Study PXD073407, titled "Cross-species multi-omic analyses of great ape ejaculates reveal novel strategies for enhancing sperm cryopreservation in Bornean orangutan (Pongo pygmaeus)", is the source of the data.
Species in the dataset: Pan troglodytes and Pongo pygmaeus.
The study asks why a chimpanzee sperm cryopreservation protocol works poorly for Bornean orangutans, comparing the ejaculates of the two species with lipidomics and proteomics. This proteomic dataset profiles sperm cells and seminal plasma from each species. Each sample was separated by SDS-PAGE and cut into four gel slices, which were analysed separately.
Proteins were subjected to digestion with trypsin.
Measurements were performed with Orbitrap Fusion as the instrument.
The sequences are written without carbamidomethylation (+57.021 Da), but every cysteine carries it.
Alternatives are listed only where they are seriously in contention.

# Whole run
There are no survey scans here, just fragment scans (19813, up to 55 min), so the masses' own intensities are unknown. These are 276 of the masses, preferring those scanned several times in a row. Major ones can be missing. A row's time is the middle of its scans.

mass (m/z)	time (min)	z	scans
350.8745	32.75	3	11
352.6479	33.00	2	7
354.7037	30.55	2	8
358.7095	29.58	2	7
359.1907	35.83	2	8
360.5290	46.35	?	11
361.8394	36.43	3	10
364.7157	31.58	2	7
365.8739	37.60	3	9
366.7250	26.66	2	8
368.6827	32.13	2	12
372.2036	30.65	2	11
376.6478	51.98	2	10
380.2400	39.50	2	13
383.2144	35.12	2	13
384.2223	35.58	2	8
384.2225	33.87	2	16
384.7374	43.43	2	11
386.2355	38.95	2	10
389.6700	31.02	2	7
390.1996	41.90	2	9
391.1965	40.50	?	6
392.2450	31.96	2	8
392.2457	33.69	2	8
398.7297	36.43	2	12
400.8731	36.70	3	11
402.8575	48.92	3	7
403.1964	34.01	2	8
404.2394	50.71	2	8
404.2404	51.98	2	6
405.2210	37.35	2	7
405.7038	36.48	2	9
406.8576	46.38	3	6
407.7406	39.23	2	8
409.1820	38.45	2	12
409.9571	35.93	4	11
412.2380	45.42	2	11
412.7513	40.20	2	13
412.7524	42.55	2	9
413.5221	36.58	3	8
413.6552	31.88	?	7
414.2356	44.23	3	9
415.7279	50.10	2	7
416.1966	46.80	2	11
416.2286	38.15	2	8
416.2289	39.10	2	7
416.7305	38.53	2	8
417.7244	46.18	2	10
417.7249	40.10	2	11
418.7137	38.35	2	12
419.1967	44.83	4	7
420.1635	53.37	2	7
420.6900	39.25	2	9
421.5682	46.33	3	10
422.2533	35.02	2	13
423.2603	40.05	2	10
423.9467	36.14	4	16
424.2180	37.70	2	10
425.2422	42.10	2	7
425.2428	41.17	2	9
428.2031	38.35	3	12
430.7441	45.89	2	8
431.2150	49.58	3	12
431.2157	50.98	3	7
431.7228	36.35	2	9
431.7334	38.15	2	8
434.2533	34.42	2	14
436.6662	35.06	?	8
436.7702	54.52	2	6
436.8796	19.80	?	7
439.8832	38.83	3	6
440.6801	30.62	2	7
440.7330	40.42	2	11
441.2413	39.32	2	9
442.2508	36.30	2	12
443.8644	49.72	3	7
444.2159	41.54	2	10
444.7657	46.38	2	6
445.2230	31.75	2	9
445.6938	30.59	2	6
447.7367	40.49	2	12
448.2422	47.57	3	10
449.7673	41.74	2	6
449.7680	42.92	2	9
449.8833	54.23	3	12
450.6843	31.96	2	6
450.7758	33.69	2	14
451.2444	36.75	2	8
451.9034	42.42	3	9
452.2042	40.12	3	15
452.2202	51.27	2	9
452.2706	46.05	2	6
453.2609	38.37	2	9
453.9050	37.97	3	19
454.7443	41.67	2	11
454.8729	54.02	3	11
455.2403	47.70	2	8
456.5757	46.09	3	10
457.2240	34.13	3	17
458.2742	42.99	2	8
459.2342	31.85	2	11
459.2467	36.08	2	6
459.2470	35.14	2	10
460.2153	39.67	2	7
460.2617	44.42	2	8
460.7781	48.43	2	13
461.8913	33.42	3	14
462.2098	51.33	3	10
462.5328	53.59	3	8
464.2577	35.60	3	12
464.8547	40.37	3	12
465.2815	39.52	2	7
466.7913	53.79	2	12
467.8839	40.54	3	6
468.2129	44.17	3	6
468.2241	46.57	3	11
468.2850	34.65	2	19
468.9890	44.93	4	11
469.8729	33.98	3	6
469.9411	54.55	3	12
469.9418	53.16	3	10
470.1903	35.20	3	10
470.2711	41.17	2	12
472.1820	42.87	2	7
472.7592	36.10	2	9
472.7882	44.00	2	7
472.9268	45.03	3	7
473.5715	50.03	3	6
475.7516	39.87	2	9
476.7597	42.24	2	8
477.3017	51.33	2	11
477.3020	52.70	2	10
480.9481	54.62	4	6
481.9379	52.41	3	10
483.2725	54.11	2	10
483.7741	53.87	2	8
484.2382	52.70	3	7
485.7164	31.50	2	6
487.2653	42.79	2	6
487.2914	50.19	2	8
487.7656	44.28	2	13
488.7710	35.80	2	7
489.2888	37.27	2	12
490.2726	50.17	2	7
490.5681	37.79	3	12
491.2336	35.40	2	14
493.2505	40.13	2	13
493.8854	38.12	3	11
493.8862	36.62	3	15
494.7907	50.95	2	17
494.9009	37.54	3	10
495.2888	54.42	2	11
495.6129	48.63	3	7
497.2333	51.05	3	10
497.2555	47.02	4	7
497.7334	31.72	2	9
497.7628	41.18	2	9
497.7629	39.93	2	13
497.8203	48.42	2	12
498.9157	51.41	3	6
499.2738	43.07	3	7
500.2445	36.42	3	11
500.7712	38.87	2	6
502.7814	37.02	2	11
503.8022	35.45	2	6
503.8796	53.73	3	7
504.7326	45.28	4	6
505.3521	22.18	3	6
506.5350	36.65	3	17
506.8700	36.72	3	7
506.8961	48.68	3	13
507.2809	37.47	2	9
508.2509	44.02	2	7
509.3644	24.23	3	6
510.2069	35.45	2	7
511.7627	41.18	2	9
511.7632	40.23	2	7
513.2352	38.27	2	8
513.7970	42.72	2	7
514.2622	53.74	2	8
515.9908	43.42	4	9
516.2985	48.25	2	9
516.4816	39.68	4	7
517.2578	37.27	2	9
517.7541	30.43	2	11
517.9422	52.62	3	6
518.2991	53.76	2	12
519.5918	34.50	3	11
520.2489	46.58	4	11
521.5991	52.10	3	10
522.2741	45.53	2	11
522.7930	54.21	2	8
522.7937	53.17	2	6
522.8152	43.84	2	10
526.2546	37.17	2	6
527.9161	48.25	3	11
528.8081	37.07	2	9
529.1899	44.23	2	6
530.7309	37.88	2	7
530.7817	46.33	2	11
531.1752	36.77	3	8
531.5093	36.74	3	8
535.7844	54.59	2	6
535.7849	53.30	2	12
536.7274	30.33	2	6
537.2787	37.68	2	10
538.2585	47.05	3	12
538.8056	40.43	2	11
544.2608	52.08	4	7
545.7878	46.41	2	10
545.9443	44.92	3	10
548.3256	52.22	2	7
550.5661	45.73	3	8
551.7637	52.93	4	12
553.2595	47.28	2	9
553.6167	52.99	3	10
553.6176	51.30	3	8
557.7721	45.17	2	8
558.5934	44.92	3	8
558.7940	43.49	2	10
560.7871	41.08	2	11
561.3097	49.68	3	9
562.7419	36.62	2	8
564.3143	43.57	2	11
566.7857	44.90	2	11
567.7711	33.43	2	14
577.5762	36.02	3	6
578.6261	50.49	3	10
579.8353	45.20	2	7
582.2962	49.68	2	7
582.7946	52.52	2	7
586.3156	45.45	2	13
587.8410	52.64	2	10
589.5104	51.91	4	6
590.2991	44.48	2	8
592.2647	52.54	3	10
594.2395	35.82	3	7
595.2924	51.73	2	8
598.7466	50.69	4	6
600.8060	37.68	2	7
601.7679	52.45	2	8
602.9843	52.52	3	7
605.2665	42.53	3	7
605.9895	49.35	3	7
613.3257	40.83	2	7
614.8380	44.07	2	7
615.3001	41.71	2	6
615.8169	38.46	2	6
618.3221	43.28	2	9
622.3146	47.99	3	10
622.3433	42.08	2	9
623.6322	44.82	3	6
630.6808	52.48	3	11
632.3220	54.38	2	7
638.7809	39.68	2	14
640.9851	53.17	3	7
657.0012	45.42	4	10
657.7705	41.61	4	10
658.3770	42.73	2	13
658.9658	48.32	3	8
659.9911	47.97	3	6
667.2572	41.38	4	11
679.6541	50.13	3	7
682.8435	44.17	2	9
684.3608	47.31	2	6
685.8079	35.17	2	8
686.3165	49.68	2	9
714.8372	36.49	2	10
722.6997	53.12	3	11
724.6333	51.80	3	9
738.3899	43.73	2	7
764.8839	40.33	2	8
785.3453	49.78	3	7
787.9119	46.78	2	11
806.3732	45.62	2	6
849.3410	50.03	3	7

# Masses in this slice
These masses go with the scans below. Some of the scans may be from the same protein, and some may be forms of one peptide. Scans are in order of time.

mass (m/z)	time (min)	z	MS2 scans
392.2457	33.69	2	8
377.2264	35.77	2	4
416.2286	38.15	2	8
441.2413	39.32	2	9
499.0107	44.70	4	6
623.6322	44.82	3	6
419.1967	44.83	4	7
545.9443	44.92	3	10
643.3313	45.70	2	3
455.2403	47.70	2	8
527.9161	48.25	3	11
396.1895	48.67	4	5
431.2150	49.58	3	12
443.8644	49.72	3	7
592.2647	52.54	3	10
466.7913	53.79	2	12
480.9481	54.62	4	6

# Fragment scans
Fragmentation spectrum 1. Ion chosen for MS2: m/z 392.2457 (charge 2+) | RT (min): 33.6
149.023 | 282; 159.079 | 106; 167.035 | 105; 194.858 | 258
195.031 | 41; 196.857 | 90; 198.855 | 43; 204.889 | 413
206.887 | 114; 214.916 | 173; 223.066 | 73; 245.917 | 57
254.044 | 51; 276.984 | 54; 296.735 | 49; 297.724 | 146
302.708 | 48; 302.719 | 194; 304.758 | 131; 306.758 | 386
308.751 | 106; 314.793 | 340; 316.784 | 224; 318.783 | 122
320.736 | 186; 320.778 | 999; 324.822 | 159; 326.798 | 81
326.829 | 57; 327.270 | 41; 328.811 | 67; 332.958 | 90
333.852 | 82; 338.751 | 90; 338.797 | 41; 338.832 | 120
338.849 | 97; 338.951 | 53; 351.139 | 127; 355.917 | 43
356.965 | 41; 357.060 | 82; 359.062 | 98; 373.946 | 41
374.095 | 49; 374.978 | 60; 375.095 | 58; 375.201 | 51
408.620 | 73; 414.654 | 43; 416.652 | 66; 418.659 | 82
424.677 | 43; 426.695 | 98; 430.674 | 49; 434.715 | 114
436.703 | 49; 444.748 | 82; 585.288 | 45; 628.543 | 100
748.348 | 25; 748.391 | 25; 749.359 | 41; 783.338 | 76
Sequence: unidentified

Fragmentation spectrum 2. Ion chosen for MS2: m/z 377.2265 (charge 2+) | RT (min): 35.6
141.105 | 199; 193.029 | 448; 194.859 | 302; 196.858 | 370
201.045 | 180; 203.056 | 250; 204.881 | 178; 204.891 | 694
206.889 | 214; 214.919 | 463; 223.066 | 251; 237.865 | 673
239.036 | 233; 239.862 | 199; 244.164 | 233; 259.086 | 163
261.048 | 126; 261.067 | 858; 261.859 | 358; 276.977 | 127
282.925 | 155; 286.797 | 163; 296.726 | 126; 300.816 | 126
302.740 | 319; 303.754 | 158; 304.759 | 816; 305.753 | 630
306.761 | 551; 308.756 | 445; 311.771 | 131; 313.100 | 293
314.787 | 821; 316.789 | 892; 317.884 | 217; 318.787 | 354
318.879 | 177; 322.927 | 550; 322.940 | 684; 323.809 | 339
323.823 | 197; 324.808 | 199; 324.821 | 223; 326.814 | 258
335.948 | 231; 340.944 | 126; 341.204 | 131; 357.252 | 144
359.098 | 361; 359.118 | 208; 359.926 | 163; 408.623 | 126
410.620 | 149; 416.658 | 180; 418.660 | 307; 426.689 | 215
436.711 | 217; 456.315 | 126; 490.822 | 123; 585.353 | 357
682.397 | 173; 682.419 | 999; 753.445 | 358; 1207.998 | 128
Sequence: APEVLPK
Estimated probability: 85%
Also possible: nothing close
Identified fragments:
244.164 y2
357.252 y3
456.315 y4
585.353 y5
682.419 y6
753.445 p

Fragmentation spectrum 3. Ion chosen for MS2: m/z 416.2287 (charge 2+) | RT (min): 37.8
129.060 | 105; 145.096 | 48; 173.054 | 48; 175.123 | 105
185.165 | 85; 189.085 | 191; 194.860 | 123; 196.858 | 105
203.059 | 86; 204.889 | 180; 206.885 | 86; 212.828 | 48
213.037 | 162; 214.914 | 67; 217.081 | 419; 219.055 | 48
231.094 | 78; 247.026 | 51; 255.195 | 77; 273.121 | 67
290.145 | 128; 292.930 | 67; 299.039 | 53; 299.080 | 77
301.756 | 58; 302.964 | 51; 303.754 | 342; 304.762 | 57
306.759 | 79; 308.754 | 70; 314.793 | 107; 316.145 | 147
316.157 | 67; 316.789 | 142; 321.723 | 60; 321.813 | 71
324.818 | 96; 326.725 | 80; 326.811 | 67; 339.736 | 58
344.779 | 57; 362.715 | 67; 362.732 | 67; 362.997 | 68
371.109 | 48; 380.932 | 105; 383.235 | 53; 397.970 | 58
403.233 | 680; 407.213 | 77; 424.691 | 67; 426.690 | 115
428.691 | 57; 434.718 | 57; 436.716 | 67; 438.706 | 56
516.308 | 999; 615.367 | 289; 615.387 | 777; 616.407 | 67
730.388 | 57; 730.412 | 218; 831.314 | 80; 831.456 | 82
Sequence: TDVILDR
Estimated probability: 98%
Also possible: nothing close
Identified fragments:
290.145 y2
403.233 y3
516.308 y4
615.387 y5
730.412 y6
217.081 b2
316.145 b3
273.121 y2-NH3
189.085 a2
831.456 p

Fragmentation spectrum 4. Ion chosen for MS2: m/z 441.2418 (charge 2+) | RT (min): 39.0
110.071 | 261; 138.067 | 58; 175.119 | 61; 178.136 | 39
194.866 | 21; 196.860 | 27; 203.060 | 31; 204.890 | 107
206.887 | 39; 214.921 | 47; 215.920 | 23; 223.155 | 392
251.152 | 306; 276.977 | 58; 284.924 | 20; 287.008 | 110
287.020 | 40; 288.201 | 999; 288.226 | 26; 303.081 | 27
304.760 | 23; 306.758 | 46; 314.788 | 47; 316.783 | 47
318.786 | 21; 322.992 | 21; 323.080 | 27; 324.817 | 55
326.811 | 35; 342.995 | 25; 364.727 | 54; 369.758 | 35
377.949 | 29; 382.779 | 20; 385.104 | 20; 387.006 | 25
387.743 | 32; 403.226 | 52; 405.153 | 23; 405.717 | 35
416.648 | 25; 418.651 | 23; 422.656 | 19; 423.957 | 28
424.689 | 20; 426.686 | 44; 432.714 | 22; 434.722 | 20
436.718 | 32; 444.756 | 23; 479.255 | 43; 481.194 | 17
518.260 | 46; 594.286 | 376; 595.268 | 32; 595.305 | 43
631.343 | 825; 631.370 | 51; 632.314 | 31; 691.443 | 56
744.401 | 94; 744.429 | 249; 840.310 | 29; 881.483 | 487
Sequence: HILDDIR
Estimated probability: 99%
Also possible: nothing close
Identified fragments:
175.119 y1
288.201 y2
403.226 y3
518.260 y4
631.343 y5
744.429 y6
251.152 b2
479.255 b4
594.286 b5
223.155 a2
881.483 p
110.071 Imm-H

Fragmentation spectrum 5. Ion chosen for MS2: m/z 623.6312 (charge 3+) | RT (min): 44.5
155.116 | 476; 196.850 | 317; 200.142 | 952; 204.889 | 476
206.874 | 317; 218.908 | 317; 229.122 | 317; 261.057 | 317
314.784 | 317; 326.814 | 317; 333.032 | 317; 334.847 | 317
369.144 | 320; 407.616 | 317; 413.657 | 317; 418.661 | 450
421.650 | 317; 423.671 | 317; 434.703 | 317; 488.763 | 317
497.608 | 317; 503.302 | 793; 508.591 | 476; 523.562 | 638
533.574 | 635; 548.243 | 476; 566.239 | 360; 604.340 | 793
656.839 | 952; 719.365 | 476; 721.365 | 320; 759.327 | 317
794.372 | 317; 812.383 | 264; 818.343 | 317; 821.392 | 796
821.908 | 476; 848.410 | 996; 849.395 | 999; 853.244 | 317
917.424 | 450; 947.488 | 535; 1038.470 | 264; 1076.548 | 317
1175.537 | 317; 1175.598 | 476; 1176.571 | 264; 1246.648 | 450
Sequence: NLEAEHVEVEDTTLNR
Estimated probability: 99%
Also possible: nothing close
Identified fragments:
503.302 y4
604.340 y5
719.365 y6
848.410 y7
947.488 y8
1175.598 y10
656.839 y11++
821.392 y14++
812.383 y14-H2O++
200.142 a2

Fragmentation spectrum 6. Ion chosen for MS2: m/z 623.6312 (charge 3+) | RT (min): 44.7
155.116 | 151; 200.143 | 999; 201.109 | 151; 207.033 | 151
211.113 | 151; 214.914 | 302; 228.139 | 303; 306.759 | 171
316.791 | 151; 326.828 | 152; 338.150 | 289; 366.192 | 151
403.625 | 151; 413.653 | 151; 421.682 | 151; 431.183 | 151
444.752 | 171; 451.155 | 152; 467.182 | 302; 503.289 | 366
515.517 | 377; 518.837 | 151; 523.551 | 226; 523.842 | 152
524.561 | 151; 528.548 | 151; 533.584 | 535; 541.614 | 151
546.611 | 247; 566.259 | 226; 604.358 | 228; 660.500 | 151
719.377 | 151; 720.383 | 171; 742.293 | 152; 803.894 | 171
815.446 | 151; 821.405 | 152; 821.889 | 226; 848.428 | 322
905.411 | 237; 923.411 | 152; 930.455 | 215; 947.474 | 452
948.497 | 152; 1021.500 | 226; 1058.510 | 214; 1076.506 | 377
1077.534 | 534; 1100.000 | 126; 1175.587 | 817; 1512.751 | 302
The same precursor as scan 5 and at about the same time. Shared peaks include scan 5's y4, y6, y7, y8, y10 and y14++.
Sequence: NLEAEHVEVEDTTLNR
Estimated probability: 99%
Also possible: nothing close
Identified fragments:
503.289 y4
719.377 y6
848.428 y7
947.474 y8
1076.506 y9
1175.587 y10
1512.751 y13
821.405 y14++
228.139 b2
1021.500 b9
930.455 y8-NH3
1058.510 y9-H2O
905.411 b8-NH3
200.143 a2
338.150 int AEH

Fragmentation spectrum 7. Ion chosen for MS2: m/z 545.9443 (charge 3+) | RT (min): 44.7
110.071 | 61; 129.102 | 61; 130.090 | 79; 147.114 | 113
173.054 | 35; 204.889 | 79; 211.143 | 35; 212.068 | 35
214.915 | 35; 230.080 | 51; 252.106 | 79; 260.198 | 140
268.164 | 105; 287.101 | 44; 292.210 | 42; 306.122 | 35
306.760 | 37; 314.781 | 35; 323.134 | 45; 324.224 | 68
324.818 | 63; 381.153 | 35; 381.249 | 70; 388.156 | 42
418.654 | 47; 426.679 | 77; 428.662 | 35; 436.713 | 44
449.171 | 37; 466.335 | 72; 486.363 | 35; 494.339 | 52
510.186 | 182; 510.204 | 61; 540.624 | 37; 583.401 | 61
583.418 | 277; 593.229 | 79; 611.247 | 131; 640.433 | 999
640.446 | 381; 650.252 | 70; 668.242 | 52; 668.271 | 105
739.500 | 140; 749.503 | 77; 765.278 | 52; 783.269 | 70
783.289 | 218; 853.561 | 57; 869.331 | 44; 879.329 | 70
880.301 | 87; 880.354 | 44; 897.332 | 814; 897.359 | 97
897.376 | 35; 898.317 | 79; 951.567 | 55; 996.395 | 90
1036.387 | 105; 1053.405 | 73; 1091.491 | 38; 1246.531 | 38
Sequence: HNEETGDNVGPLIIK
Estimated probability: 99%
Also possible: nothing close
Identified fragments:
147.114 y1
260.198 y2
486.363 y4
583.418 y5
292.210 y5++
640.433 y6
739.500 y7
853.561 y8
252.106 b2
381.153 b3
510.186 b4
611.247 b5
306.122 b5++
668.271 b6
783.289 b7
897.332 b8
449.171 b8++
996.395 b9
1053.405 b10
129.102 y1-H2O
951.567 y9-NH3
593.229 b5-H2O
650.252 b6-H2O
765.278 b7-H2O
879.329 b8-H2O
880.301 b8-NH3
1036.387 b10-NH3
1246.531 b12-NH3
173.054 int GD
211.143 int PL
268.164 int GPL
287.101 int GDN
381.249 int GPLI
110.071 Imm-H

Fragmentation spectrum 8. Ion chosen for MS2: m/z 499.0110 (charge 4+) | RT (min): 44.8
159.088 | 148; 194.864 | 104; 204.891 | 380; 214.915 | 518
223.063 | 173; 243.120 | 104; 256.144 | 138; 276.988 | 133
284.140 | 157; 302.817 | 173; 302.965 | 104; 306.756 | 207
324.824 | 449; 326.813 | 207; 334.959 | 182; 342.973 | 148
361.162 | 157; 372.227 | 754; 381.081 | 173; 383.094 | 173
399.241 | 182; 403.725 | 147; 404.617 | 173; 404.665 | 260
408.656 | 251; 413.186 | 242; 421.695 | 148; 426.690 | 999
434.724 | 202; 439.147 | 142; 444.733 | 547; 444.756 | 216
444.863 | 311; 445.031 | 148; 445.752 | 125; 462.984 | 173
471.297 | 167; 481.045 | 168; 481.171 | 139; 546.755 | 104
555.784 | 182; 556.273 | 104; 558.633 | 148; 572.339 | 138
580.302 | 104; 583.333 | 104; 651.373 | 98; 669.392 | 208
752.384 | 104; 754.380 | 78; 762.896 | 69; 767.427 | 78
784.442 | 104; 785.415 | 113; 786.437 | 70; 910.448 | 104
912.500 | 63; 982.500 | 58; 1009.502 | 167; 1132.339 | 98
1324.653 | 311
Sequence: KKNPEPWETVDPTVPQK
Estimated probability: 90%
Also possible: nothing close
Identified fragments:
372.227 y3
471.297 y4
572.339 y5
669.392 y6
1009.502 b8
555.784 b9++
1324.653 b11
651.373 y6-H2O
754.380 y13-H2O++
580.302 b5-NH3

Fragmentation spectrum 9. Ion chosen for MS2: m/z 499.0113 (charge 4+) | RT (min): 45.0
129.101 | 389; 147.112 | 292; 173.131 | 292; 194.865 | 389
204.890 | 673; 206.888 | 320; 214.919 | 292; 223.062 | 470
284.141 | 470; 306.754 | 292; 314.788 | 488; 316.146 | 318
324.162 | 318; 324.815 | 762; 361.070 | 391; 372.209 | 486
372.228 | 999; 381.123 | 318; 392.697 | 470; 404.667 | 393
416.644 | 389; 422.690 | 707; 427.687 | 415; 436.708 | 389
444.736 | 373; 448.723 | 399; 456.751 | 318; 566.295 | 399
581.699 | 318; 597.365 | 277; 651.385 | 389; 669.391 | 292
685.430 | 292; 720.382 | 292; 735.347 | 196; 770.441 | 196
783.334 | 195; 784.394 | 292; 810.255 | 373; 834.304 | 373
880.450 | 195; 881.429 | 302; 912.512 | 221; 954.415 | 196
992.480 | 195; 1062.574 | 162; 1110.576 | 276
Sequence: KKNPEPWETVDPTVPQK
Estimated probability: 90%
Also possible: nothing close
Identified fragments:
147.112 y1
372.228 y3
669.391 y6
129.101 b2++
880.450 b7
1110.576 b9
651.385 y6-H2O
992.480 b8-NH3

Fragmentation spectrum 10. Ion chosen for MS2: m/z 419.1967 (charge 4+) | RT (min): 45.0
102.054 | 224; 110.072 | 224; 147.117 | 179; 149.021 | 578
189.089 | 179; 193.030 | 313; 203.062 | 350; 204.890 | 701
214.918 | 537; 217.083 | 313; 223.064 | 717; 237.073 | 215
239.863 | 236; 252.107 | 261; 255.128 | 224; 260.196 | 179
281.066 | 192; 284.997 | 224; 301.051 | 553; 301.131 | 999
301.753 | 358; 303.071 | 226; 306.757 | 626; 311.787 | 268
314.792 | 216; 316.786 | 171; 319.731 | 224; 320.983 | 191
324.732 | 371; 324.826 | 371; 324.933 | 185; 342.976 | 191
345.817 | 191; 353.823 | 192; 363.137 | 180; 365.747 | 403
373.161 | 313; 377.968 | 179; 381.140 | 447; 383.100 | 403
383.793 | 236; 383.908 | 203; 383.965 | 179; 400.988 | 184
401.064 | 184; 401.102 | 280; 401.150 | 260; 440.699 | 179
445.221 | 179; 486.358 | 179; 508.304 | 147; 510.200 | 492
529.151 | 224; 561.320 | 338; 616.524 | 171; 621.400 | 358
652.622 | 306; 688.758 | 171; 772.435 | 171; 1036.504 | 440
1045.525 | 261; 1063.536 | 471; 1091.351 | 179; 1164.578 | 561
Sequence: no peptide assigned

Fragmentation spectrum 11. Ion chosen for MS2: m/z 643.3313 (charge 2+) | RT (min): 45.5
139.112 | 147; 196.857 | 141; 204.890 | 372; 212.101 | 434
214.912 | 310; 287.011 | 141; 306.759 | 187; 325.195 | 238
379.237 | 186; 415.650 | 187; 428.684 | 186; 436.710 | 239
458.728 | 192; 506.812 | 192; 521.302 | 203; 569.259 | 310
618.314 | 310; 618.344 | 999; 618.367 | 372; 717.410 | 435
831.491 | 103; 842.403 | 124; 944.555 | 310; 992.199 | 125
Sequence: EDPNLVPSISSK
Estimated probability: 90%
Also possible: nothing close
Identified fragments:
521.302 y5
618.344 y6
717.410 y7
944.555 y9
569.259 b5

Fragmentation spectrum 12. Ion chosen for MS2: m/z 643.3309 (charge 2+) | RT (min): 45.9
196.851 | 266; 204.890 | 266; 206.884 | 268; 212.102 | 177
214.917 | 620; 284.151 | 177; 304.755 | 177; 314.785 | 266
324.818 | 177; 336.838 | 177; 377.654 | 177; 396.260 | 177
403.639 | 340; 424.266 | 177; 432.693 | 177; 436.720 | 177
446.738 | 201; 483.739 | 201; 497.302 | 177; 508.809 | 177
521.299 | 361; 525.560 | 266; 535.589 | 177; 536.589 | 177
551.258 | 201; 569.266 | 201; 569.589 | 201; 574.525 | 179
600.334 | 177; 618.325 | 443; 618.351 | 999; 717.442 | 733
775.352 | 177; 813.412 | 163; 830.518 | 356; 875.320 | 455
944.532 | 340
The same precursor as scan 11 and at about the same time. Shared peaks include that scan's b5, y5 and y6.
Sequence: EDPNLVPSISSK
Estimated probability: 90%
Also possible: nothing close
Identified fragments:
521.299 y5
618.351 y6
944.532 y9
569.266 b5
600.334 y6-H2O

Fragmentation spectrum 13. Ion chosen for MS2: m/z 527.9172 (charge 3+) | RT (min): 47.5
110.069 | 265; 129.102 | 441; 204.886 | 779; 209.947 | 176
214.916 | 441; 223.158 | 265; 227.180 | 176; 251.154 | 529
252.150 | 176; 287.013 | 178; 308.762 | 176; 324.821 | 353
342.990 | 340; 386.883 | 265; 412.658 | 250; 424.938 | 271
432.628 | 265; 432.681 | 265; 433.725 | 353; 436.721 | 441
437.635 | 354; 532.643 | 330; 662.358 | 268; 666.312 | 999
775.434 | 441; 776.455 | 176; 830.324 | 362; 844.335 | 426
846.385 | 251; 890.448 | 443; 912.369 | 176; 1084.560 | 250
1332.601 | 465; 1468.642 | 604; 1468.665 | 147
Sequence: LHCSGHDLSEWLK
Estimated probability: 99%
Also possible: nothing close
Identified fragments:
662.358 y5
775.434 y6
890.448 y7
1084.560 y9
666.312 y11++
1468.665 y12
251.154 b2
436.721 y7-H2O++
223.158 a2
110.069 Imm-H

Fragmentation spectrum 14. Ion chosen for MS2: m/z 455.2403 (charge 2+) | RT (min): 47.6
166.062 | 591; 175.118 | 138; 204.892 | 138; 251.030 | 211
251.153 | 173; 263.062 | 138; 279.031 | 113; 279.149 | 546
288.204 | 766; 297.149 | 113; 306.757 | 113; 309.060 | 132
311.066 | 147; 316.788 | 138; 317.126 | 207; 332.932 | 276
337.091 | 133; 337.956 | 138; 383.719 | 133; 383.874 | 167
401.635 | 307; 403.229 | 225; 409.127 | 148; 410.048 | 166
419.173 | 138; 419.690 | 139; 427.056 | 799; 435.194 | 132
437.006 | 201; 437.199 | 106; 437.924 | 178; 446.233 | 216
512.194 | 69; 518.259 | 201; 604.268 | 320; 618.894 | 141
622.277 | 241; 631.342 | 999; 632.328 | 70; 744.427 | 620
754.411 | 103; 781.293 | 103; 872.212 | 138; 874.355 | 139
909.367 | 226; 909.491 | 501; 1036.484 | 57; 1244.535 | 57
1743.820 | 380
Against scan 4, this peptide measures about 28.00 Da heavier. Recurring here: that scan's y1, y2, y3, y4, y5 and y6. Moved by the same mass: that scan's b2 to 279.149, b5 to 622.277.
Sequence: [Formyl]-HILDDIR
Estimated probability: 85%
Also possible: nothing close
Identified fragments:
175.118 y1
288.204 y2
403.229 y3
518.259 y4
631.342 y5
744.427 y6
166.062 b1
279.149 b2
622.277 b5
604.268 b5-H2O
251.153 a2
446.233 p-H2O++

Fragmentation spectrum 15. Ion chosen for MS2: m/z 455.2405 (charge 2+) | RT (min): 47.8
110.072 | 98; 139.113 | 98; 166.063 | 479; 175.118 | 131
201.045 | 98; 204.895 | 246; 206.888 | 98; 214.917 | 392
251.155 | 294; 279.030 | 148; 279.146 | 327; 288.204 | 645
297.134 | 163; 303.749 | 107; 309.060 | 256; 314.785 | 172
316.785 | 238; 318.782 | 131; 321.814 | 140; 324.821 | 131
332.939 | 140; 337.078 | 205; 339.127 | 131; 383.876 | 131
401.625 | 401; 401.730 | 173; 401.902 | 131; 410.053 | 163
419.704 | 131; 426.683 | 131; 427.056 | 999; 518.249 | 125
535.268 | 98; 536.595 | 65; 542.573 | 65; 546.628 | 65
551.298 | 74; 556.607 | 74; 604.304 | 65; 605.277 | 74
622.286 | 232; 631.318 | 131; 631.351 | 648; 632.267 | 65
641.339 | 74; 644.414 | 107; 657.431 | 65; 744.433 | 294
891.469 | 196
Same precursor as scan 14 and at about the same time. The peaks in common include scan 14's b1, b2, b5, y1, y2, y4, y5 and y6.
Sequence: [Formyl]-HILDDIR
Estimated probability: 80%
Also possible: nothing close
Identified fragments:
175.118 y1
288.204 y2
518.249 y4
631.351 y5
744.433 y6
166.063 b1
279.146 b2
622.286 b5
251.155 a2
110.072 Imm-H

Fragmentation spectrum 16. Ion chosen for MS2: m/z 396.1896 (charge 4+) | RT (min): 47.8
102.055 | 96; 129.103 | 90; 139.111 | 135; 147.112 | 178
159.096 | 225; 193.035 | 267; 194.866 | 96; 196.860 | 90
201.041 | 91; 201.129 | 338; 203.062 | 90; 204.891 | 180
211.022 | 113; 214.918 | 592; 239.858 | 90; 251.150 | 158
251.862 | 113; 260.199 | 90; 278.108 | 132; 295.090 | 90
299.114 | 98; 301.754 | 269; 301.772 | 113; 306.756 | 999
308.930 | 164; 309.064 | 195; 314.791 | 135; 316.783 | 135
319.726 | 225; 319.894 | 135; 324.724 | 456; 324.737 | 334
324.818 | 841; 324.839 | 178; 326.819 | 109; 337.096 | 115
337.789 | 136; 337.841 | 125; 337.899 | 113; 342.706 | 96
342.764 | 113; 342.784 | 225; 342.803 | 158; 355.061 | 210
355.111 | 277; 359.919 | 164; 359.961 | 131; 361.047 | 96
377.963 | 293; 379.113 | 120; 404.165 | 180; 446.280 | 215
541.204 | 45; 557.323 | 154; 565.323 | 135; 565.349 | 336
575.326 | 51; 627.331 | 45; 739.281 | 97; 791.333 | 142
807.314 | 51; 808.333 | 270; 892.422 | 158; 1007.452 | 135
Sequence: LHCSGHDLSEWLK
Estimated probability: 90%
Also possible: nothing close
Identified fragments:
147.112 y1
260.199 y2
446.280 y3
575.326 y4
251.150 b2
807.314 b7
404.165 b7++
1007.452 b9
129.103 y1-H2O
102.055 Imm-E

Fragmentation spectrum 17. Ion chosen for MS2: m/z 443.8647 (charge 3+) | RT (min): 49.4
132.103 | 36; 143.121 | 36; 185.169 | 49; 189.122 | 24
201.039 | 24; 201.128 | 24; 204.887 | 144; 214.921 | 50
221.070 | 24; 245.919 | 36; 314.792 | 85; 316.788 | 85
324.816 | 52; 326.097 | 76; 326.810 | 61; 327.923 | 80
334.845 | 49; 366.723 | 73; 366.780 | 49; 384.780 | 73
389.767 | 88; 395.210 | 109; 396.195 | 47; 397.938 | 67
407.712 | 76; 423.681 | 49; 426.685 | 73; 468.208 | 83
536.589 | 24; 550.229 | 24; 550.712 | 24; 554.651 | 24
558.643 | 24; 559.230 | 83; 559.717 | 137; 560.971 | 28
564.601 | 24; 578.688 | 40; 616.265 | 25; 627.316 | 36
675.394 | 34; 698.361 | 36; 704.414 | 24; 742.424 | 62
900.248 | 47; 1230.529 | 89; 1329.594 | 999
Sequence: not identified

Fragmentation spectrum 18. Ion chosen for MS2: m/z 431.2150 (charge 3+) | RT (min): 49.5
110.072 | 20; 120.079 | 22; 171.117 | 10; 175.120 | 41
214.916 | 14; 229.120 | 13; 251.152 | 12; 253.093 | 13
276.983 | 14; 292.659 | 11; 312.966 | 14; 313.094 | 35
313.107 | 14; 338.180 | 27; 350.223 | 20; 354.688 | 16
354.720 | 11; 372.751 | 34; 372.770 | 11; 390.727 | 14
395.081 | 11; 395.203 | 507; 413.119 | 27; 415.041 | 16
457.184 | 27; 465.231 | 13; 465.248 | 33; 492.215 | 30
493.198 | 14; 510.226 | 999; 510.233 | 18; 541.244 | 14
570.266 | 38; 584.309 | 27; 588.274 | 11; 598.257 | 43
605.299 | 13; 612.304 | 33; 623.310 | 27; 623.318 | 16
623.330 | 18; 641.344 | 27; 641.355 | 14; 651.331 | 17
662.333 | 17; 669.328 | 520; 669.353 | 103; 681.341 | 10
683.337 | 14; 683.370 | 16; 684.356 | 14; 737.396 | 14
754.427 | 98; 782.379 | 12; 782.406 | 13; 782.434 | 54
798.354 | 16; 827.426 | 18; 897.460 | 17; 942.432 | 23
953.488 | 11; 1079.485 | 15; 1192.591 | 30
Sequence: VLHDFGLDGYR
Estimated probability: 99%
Also possible: nothing close
Identified fragments:
175.120 y1
338.180 y2
395.203 y3
510.233 y4
623.318 y5
942.432 y8
1079.485 y9
1192.591 y10
350.223 b3
465.248 b4
612.304 b5
669.328 b6
782.406 b7
897.460 b8
492.215 y4-H2O
493.198 y4-NH3
605.299 y5-H2O
662.333 y6-H2O
588.274 y10-NH3++
651.331 b6-H2O
641.344 a6
754.427 a7
229.120 int LD
251.152 int LH
253.093 int HD
457.184 int HDFG
110.072 Imm-H
120.079 Imm-F

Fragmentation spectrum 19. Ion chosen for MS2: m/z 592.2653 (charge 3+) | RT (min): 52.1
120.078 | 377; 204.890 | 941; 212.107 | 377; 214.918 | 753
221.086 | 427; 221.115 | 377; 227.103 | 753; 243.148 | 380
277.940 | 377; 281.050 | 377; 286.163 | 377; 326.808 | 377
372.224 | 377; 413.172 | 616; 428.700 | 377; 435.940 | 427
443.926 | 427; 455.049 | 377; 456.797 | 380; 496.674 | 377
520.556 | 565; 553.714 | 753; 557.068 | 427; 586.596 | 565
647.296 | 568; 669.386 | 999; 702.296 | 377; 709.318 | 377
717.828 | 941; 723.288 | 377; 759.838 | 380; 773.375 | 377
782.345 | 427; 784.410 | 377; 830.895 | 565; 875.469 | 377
Sequence: NPEPWETVDPTVPQK and a calcium ion in place of two protons (+37.947 Da), position not fixed by the fragments
Estimated probability: 40%
Also possible: nothing close
Identified fragments:
372.224 y3
669.386 y6
784.410 y7
717.828 y12++
782.345 y13++
830.895 y14++
212.107 b2
709.318 y12-NH3++
586.596 p-NH3+++

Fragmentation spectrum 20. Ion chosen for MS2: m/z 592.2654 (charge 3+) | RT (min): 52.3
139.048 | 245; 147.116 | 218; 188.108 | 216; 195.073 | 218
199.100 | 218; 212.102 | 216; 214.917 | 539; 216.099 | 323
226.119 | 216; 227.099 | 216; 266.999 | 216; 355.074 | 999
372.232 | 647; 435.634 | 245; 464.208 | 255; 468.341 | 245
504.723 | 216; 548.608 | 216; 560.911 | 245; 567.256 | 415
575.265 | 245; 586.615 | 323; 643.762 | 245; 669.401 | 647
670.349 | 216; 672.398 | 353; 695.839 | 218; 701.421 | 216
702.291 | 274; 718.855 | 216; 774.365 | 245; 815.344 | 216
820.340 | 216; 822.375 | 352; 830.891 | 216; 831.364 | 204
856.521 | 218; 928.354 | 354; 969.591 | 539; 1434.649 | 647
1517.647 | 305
Sequence: NPEPWETVDPTVPQK, carrying a calcium ion in place of two protons (+37.947 Da) at an undetermined site
Estimated probability: 40%
Also possible: nothing close
Identified fragments:
147.116 y1
372.232 y3
669.401 y6
822.375 y7
1434.649 y12
830.891 y14++
212.102 b2
567.256 y10-H2O++
195.073 b2-NH3

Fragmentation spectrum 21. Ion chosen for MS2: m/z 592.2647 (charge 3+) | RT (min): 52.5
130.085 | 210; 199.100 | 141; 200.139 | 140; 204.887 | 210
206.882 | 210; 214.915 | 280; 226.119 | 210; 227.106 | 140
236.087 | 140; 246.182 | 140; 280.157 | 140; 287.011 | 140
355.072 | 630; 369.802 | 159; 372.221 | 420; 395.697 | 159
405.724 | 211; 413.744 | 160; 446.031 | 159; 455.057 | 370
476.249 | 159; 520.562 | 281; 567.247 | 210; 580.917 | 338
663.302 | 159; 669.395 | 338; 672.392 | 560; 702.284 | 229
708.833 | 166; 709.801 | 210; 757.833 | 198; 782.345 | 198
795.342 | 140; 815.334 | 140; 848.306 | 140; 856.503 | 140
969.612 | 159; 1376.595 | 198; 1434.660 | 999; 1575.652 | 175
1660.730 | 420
Sequence: NPEPWETVDPTVPQK, carrying a calcium ion in place of two protons (+37.947 Da) at an undetermined site
Estimated probability: 40%
Also possible: nothing close
Identified fragments:
372.221 y3
669.395 y6
1434.660 y12
782.345 y13++
1660.730 y14
130.085 y1-NH3
567.247 y10-H2O++
708.833 y12-H2O++

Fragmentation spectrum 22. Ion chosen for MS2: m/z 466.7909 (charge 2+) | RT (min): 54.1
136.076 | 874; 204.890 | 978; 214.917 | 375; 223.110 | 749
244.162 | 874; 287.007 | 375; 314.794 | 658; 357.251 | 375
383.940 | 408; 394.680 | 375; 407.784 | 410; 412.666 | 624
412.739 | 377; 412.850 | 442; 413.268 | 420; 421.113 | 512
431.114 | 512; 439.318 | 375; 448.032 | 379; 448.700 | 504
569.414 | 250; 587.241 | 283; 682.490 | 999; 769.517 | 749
Sequence: YSLVIIPK
Estimated probability: 95%
Also possible: nothing close
Identified fragments:
244.162 y2
357.251 y3
682.490 y6
769.517 y7
223.110 a2
136.076 Imm-Y

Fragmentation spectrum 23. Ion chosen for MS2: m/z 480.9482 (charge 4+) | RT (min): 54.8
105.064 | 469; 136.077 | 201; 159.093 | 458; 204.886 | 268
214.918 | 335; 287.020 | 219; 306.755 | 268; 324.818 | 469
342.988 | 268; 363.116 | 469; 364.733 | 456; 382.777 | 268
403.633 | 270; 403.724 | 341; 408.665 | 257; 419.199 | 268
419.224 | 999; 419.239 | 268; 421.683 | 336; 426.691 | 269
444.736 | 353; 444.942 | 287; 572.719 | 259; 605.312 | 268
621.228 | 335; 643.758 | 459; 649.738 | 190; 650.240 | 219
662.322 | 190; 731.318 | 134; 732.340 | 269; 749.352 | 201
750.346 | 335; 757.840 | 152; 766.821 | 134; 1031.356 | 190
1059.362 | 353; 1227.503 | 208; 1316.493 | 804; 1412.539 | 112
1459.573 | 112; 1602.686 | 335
Sequence: SCAAAGTECLISGWGNTK + a calcium ion in place of two protons (+37.947 Da) (site open)
Estimated probability: 40%
Also possible: nothing close
Identified fragments:
419.224 y4
605.312 y5
662.322 y6
749.352 y7
1602.686 y15
1059.362 b10
1316.493 b13
732.340 y7-NH3
1031.356 a10
159.093 Imm-W

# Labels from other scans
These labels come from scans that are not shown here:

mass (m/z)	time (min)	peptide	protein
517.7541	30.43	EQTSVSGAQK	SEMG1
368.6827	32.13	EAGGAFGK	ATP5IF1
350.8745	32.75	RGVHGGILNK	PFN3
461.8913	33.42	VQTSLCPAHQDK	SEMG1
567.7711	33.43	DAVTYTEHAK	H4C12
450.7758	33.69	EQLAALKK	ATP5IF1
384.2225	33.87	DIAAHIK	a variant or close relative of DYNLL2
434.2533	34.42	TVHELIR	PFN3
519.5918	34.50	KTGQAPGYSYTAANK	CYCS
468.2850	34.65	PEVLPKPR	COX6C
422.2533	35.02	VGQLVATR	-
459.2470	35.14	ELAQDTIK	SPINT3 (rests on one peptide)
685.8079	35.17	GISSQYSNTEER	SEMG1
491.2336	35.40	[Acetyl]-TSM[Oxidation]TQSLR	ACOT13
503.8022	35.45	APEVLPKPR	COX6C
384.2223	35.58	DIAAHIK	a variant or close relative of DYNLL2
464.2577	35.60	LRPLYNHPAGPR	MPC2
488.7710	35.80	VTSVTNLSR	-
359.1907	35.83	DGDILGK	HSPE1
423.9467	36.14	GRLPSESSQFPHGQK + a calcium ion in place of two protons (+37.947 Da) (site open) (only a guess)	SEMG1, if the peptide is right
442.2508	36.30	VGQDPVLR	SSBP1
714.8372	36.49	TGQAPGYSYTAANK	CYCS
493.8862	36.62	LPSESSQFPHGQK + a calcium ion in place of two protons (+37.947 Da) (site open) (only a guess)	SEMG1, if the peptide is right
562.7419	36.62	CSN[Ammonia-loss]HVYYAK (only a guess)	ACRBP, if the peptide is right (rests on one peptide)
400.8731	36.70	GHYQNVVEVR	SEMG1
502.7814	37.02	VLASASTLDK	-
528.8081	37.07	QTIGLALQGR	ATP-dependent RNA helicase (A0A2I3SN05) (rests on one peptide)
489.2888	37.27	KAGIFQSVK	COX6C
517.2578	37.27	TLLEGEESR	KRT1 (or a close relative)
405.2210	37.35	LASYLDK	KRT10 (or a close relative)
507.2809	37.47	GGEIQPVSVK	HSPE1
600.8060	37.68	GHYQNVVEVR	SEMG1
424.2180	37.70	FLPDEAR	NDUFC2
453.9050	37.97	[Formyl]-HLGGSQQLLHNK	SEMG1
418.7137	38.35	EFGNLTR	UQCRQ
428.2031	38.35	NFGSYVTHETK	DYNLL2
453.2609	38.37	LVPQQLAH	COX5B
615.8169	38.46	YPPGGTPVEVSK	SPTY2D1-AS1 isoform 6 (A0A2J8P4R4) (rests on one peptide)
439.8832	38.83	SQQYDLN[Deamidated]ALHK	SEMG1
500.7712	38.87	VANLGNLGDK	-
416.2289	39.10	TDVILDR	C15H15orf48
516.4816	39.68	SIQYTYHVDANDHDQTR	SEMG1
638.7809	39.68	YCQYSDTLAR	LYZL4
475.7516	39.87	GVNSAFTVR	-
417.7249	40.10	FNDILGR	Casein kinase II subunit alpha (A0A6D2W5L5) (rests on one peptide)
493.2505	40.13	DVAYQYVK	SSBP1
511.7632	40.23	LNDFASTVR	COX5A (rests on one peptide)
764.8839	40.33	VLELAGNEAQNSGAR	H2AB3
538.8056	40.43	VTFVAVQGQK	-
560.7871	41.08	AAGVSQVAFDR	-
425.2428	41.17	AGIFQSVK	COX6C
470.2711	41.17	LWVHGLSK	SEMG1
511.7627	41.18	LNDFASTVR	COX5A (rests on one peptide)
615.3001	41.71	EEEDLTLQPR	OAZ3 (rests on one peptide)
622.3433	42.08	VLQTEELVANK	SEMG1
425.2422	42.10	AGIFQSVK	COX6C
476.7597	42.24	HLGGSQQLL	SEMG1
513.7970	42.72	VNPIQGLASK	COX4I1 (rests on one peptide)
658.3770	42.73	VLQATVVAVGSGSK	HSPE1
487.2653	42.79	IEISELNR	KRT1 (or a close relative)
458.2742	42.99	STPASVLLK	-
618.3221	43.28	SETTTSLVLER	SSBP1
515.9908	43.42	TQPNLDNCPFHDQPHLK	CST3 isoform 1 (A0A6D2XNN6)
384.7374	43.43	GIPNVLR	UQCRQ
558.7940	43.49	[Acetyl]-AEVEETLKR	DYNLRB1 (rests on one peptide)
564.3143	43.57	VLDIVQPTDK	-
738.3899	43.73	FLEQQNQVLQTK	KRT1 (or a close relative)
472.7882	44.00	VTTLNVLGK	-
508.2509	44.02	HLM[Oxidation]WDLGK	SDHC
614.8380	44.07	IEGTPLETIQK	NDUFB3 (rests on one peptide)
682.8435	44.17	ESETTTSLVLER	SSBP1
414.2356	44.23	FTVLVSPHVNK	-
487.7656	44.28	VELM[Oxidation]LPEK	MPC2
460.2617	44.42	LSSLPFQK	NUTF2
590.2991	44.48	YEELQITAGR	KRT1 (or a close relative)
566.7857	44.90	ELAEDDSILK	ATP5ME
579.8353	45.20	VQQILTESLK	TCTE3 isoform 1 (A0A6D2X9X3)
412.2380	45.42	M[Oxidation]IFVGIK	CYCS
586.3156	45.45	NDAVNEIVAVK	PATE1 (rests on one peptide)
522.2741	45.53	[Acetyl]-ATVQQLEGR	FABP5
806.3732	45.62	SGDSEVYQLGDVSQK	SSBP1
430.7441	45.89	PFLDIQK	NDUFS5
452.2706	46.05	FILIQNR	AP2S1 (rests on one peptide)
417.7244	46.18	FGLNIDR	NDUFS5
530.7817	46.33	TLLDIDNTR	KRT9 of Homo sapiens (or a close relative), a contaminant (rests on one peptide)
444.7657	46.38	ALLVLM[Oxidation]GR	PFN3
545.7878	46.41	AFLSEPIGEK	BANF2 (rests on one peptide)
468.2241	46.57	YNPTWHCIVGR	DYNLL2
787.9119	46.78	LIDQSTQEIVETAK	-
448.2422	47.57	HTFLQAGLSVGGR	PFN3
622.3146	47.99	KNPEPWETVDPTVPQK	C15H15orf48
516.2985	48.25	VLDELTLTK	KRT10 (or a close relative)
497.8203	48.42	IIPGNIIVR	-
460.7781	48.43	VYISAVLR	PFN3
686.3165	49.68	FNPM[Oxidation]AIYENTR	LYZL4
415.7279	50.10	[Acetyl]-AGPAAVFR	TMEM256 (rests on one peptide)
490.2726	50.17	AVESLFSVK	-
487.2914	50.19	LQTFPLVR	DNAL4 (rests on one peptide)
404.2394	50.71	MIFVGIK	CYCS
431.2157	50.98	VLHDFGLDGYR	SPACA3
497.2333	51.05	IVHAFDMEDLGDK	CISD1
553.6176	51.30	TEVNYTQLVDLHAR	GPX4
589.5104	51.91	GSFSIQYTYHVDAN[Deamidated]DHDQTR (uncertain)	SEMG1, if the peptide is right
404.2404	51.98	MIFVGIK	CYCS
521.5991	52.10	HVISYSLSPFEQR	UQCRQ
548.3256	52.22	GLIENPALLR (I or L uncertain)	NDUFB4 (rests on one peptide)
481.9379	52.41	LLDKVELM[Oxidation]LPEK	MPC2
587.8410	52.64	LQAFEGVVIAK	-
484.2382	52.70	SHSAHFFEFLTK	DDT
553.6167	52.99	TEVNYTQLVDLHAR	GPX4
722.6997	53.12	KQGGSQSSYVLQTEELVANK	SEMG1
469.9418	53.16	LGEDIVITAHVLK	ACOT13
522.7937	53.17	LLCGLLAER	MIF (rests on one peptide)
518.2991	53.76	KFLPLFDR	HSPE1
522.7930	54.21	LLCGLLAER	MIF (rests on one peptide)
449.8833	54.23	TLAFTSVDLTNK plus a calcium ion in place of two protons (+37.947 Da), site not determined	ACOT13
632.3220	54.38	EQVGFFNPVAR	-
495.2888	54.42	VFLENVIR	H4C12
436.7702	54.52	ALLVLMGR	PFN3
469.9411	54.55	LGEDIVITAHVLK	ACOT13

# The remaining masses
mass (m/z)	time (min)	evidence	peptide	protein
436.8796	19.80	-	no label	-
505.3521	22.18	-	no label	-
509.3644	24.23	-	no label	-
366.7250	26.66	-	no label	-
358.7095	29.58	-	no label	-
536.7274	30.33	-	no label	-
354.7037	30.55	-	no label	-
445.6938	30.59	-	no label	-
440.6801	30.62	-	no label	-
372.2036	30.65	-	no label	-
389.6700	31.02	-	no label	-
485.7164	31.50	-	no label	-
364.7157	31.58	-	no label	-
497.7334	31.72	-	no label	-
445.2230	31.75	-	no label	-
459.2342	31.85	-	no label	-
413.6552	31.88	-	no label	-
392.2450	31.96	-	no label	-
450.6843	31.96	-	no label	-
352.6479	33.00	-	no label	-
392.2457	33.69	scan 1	no label	-
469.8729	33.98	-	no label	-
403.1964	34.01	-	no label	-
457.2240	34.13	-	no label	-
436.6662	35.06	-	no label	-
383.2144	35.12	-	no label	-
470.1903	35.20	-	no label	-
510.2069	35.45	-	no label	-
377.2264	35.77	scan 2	APEVLPK	COX6C
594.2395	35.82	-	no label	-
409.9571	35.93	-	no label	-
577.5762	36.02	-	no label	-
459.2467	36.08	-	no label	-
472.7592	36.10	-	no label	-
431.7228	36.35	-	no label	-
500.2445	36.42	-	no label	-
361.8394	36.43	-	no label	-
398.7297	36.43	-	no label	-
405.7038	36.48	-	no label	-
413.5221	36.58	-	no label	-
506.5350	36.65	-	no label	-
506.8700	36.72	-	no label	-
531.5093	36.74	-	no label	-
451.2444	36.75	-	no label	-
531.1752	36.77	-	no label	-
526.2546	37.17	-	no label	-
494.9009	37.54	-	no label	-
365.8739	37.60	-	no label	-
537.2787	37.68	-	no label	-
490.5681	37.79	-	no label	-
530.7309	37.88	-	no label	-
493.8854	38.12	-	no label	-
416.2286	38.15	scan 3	TDVILDR	C15H15orf48
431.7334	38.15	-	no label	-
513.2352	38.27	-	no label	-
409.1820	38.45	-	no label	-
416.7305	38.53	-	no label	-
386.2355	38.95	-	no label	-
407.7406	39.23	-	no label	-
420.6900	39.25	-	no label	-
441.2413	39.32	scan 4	HILDDIR	SPACA5 isoform 1 (A0A663D795)
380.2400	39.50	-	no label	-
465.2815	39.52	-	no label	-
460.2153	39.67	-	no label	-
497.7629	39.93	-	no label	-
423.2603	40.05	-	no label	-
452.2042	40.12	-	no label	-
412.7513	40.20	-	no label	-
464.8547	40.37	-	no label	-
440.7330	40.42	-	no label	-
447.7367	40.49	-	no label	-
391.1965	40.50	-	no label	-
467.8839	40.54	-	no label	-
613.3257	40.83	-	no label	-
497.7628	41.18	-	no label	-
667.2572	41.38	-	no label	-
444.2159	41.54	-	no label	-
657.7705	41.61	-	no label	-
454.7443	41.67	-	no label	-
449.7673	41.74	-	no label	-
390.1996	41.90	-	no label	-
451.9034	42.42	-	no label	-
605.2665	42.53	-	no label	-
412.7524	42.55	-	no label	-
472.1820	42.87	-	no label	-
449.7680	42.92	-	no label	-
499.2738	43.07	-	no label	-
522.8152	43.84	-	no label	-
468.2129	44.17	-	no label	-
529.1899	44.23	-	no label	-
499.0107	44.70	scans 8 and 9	KKNPEPWETVDPTVPQK	C15H15orf48
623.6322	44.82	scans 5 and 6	NLEAEHVEVEDTTLNR	BOLA2B
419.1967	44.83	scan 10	no label	-
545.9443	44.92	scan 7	HNEETGDNVGPLIIK	CISD1
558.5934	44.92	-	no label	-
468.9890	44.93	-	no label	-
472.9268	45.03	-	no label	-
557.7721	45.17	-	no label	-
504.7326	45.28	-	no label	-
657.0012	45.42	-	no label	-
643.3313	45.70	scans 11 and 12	EDPNLVPSISSK	COX5B
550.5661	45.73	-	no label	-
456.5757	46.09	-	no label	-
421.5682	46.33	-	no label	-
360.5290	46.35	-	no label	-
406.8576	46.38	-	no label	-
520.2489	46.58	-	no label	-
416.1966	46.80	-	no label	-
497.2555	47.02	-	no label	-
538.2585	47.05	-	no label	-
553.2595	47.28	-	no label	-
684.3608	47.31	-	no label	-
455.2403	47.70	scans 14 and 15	[Formyl]-HILDDIR	SPACA5 isoform 1 (A0A663D795)
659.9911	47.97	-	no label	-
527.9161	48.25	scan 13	LHCSGHDLSEWLK	SPACA5 isoform 1 (A0A663D795)
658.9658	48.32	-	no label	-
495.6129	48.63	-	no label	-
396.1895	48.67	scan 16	LHCSGHDLSEWLK	SPACA5 isoform 1 (A0A663D795)
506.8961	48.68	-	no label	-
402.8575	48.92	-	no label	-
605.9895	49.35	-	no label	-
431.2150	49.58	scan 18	VLHDFGLDGYR	SPACA3
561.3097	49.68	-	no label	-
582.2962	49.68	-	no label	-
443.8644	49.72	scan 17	no label	-
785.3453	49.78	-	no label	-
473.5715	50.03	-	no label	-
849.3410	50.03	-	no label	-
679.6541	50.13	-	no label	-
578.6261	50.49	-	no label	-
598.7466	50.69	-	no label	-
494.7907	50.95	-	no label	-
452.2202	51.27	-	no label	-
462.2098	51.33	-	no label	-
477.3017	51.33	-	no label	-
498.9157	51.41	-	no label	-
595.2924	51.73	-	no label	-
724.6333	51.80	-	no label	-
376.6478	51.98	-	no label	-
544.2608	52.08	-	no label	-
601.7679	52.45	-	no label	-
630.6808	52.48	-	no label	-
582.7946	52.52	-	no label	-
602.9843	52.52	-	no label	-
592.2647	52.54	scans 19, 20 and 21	NPEPWETVDPTVPQK and a calcium ion in place of two protons (+37.947 Da), position not fixed by the fragments (only a guess)	C15H15orf48, if the peptide is right
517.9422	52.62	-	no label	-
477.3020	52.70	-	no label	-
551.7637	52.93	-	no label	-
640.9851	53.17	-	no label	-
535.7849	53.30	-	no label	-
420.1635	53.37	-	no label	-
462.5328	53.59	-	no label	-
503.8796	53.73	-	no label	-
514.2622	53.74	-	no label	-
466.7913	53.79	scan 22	YSLVIIPK	MPC2
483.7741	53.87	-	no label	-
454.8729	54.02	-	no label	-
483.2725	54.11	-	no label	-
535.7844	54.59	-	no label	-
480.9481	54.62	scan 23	SCAAAGTECLISGWGNTK with a calcium ion in place of two protons (+37.947 Da); the site is not settled (only a guess)	Trypsin (P00761) of Sus scrofa, a contaminant, if the peptide is right

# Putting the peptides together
- Scans 3, 8 and 9: 2 peptides of Chromosome 15 C15orf48 homolog (C15H15orf48, A0A2I3SEX6). These scans cover residues 38-61 of its 132 residues. Scans 19, 20 and 21 may belong here too.
- Scans 4, 13, 14 and 16: 2 peptides of SPACA5 isoform 1 (CK820_G0053149, A0A663D795). These scans cover residues 107-113 and 133-145 of its 159 residues. Scan 15 may belong here too.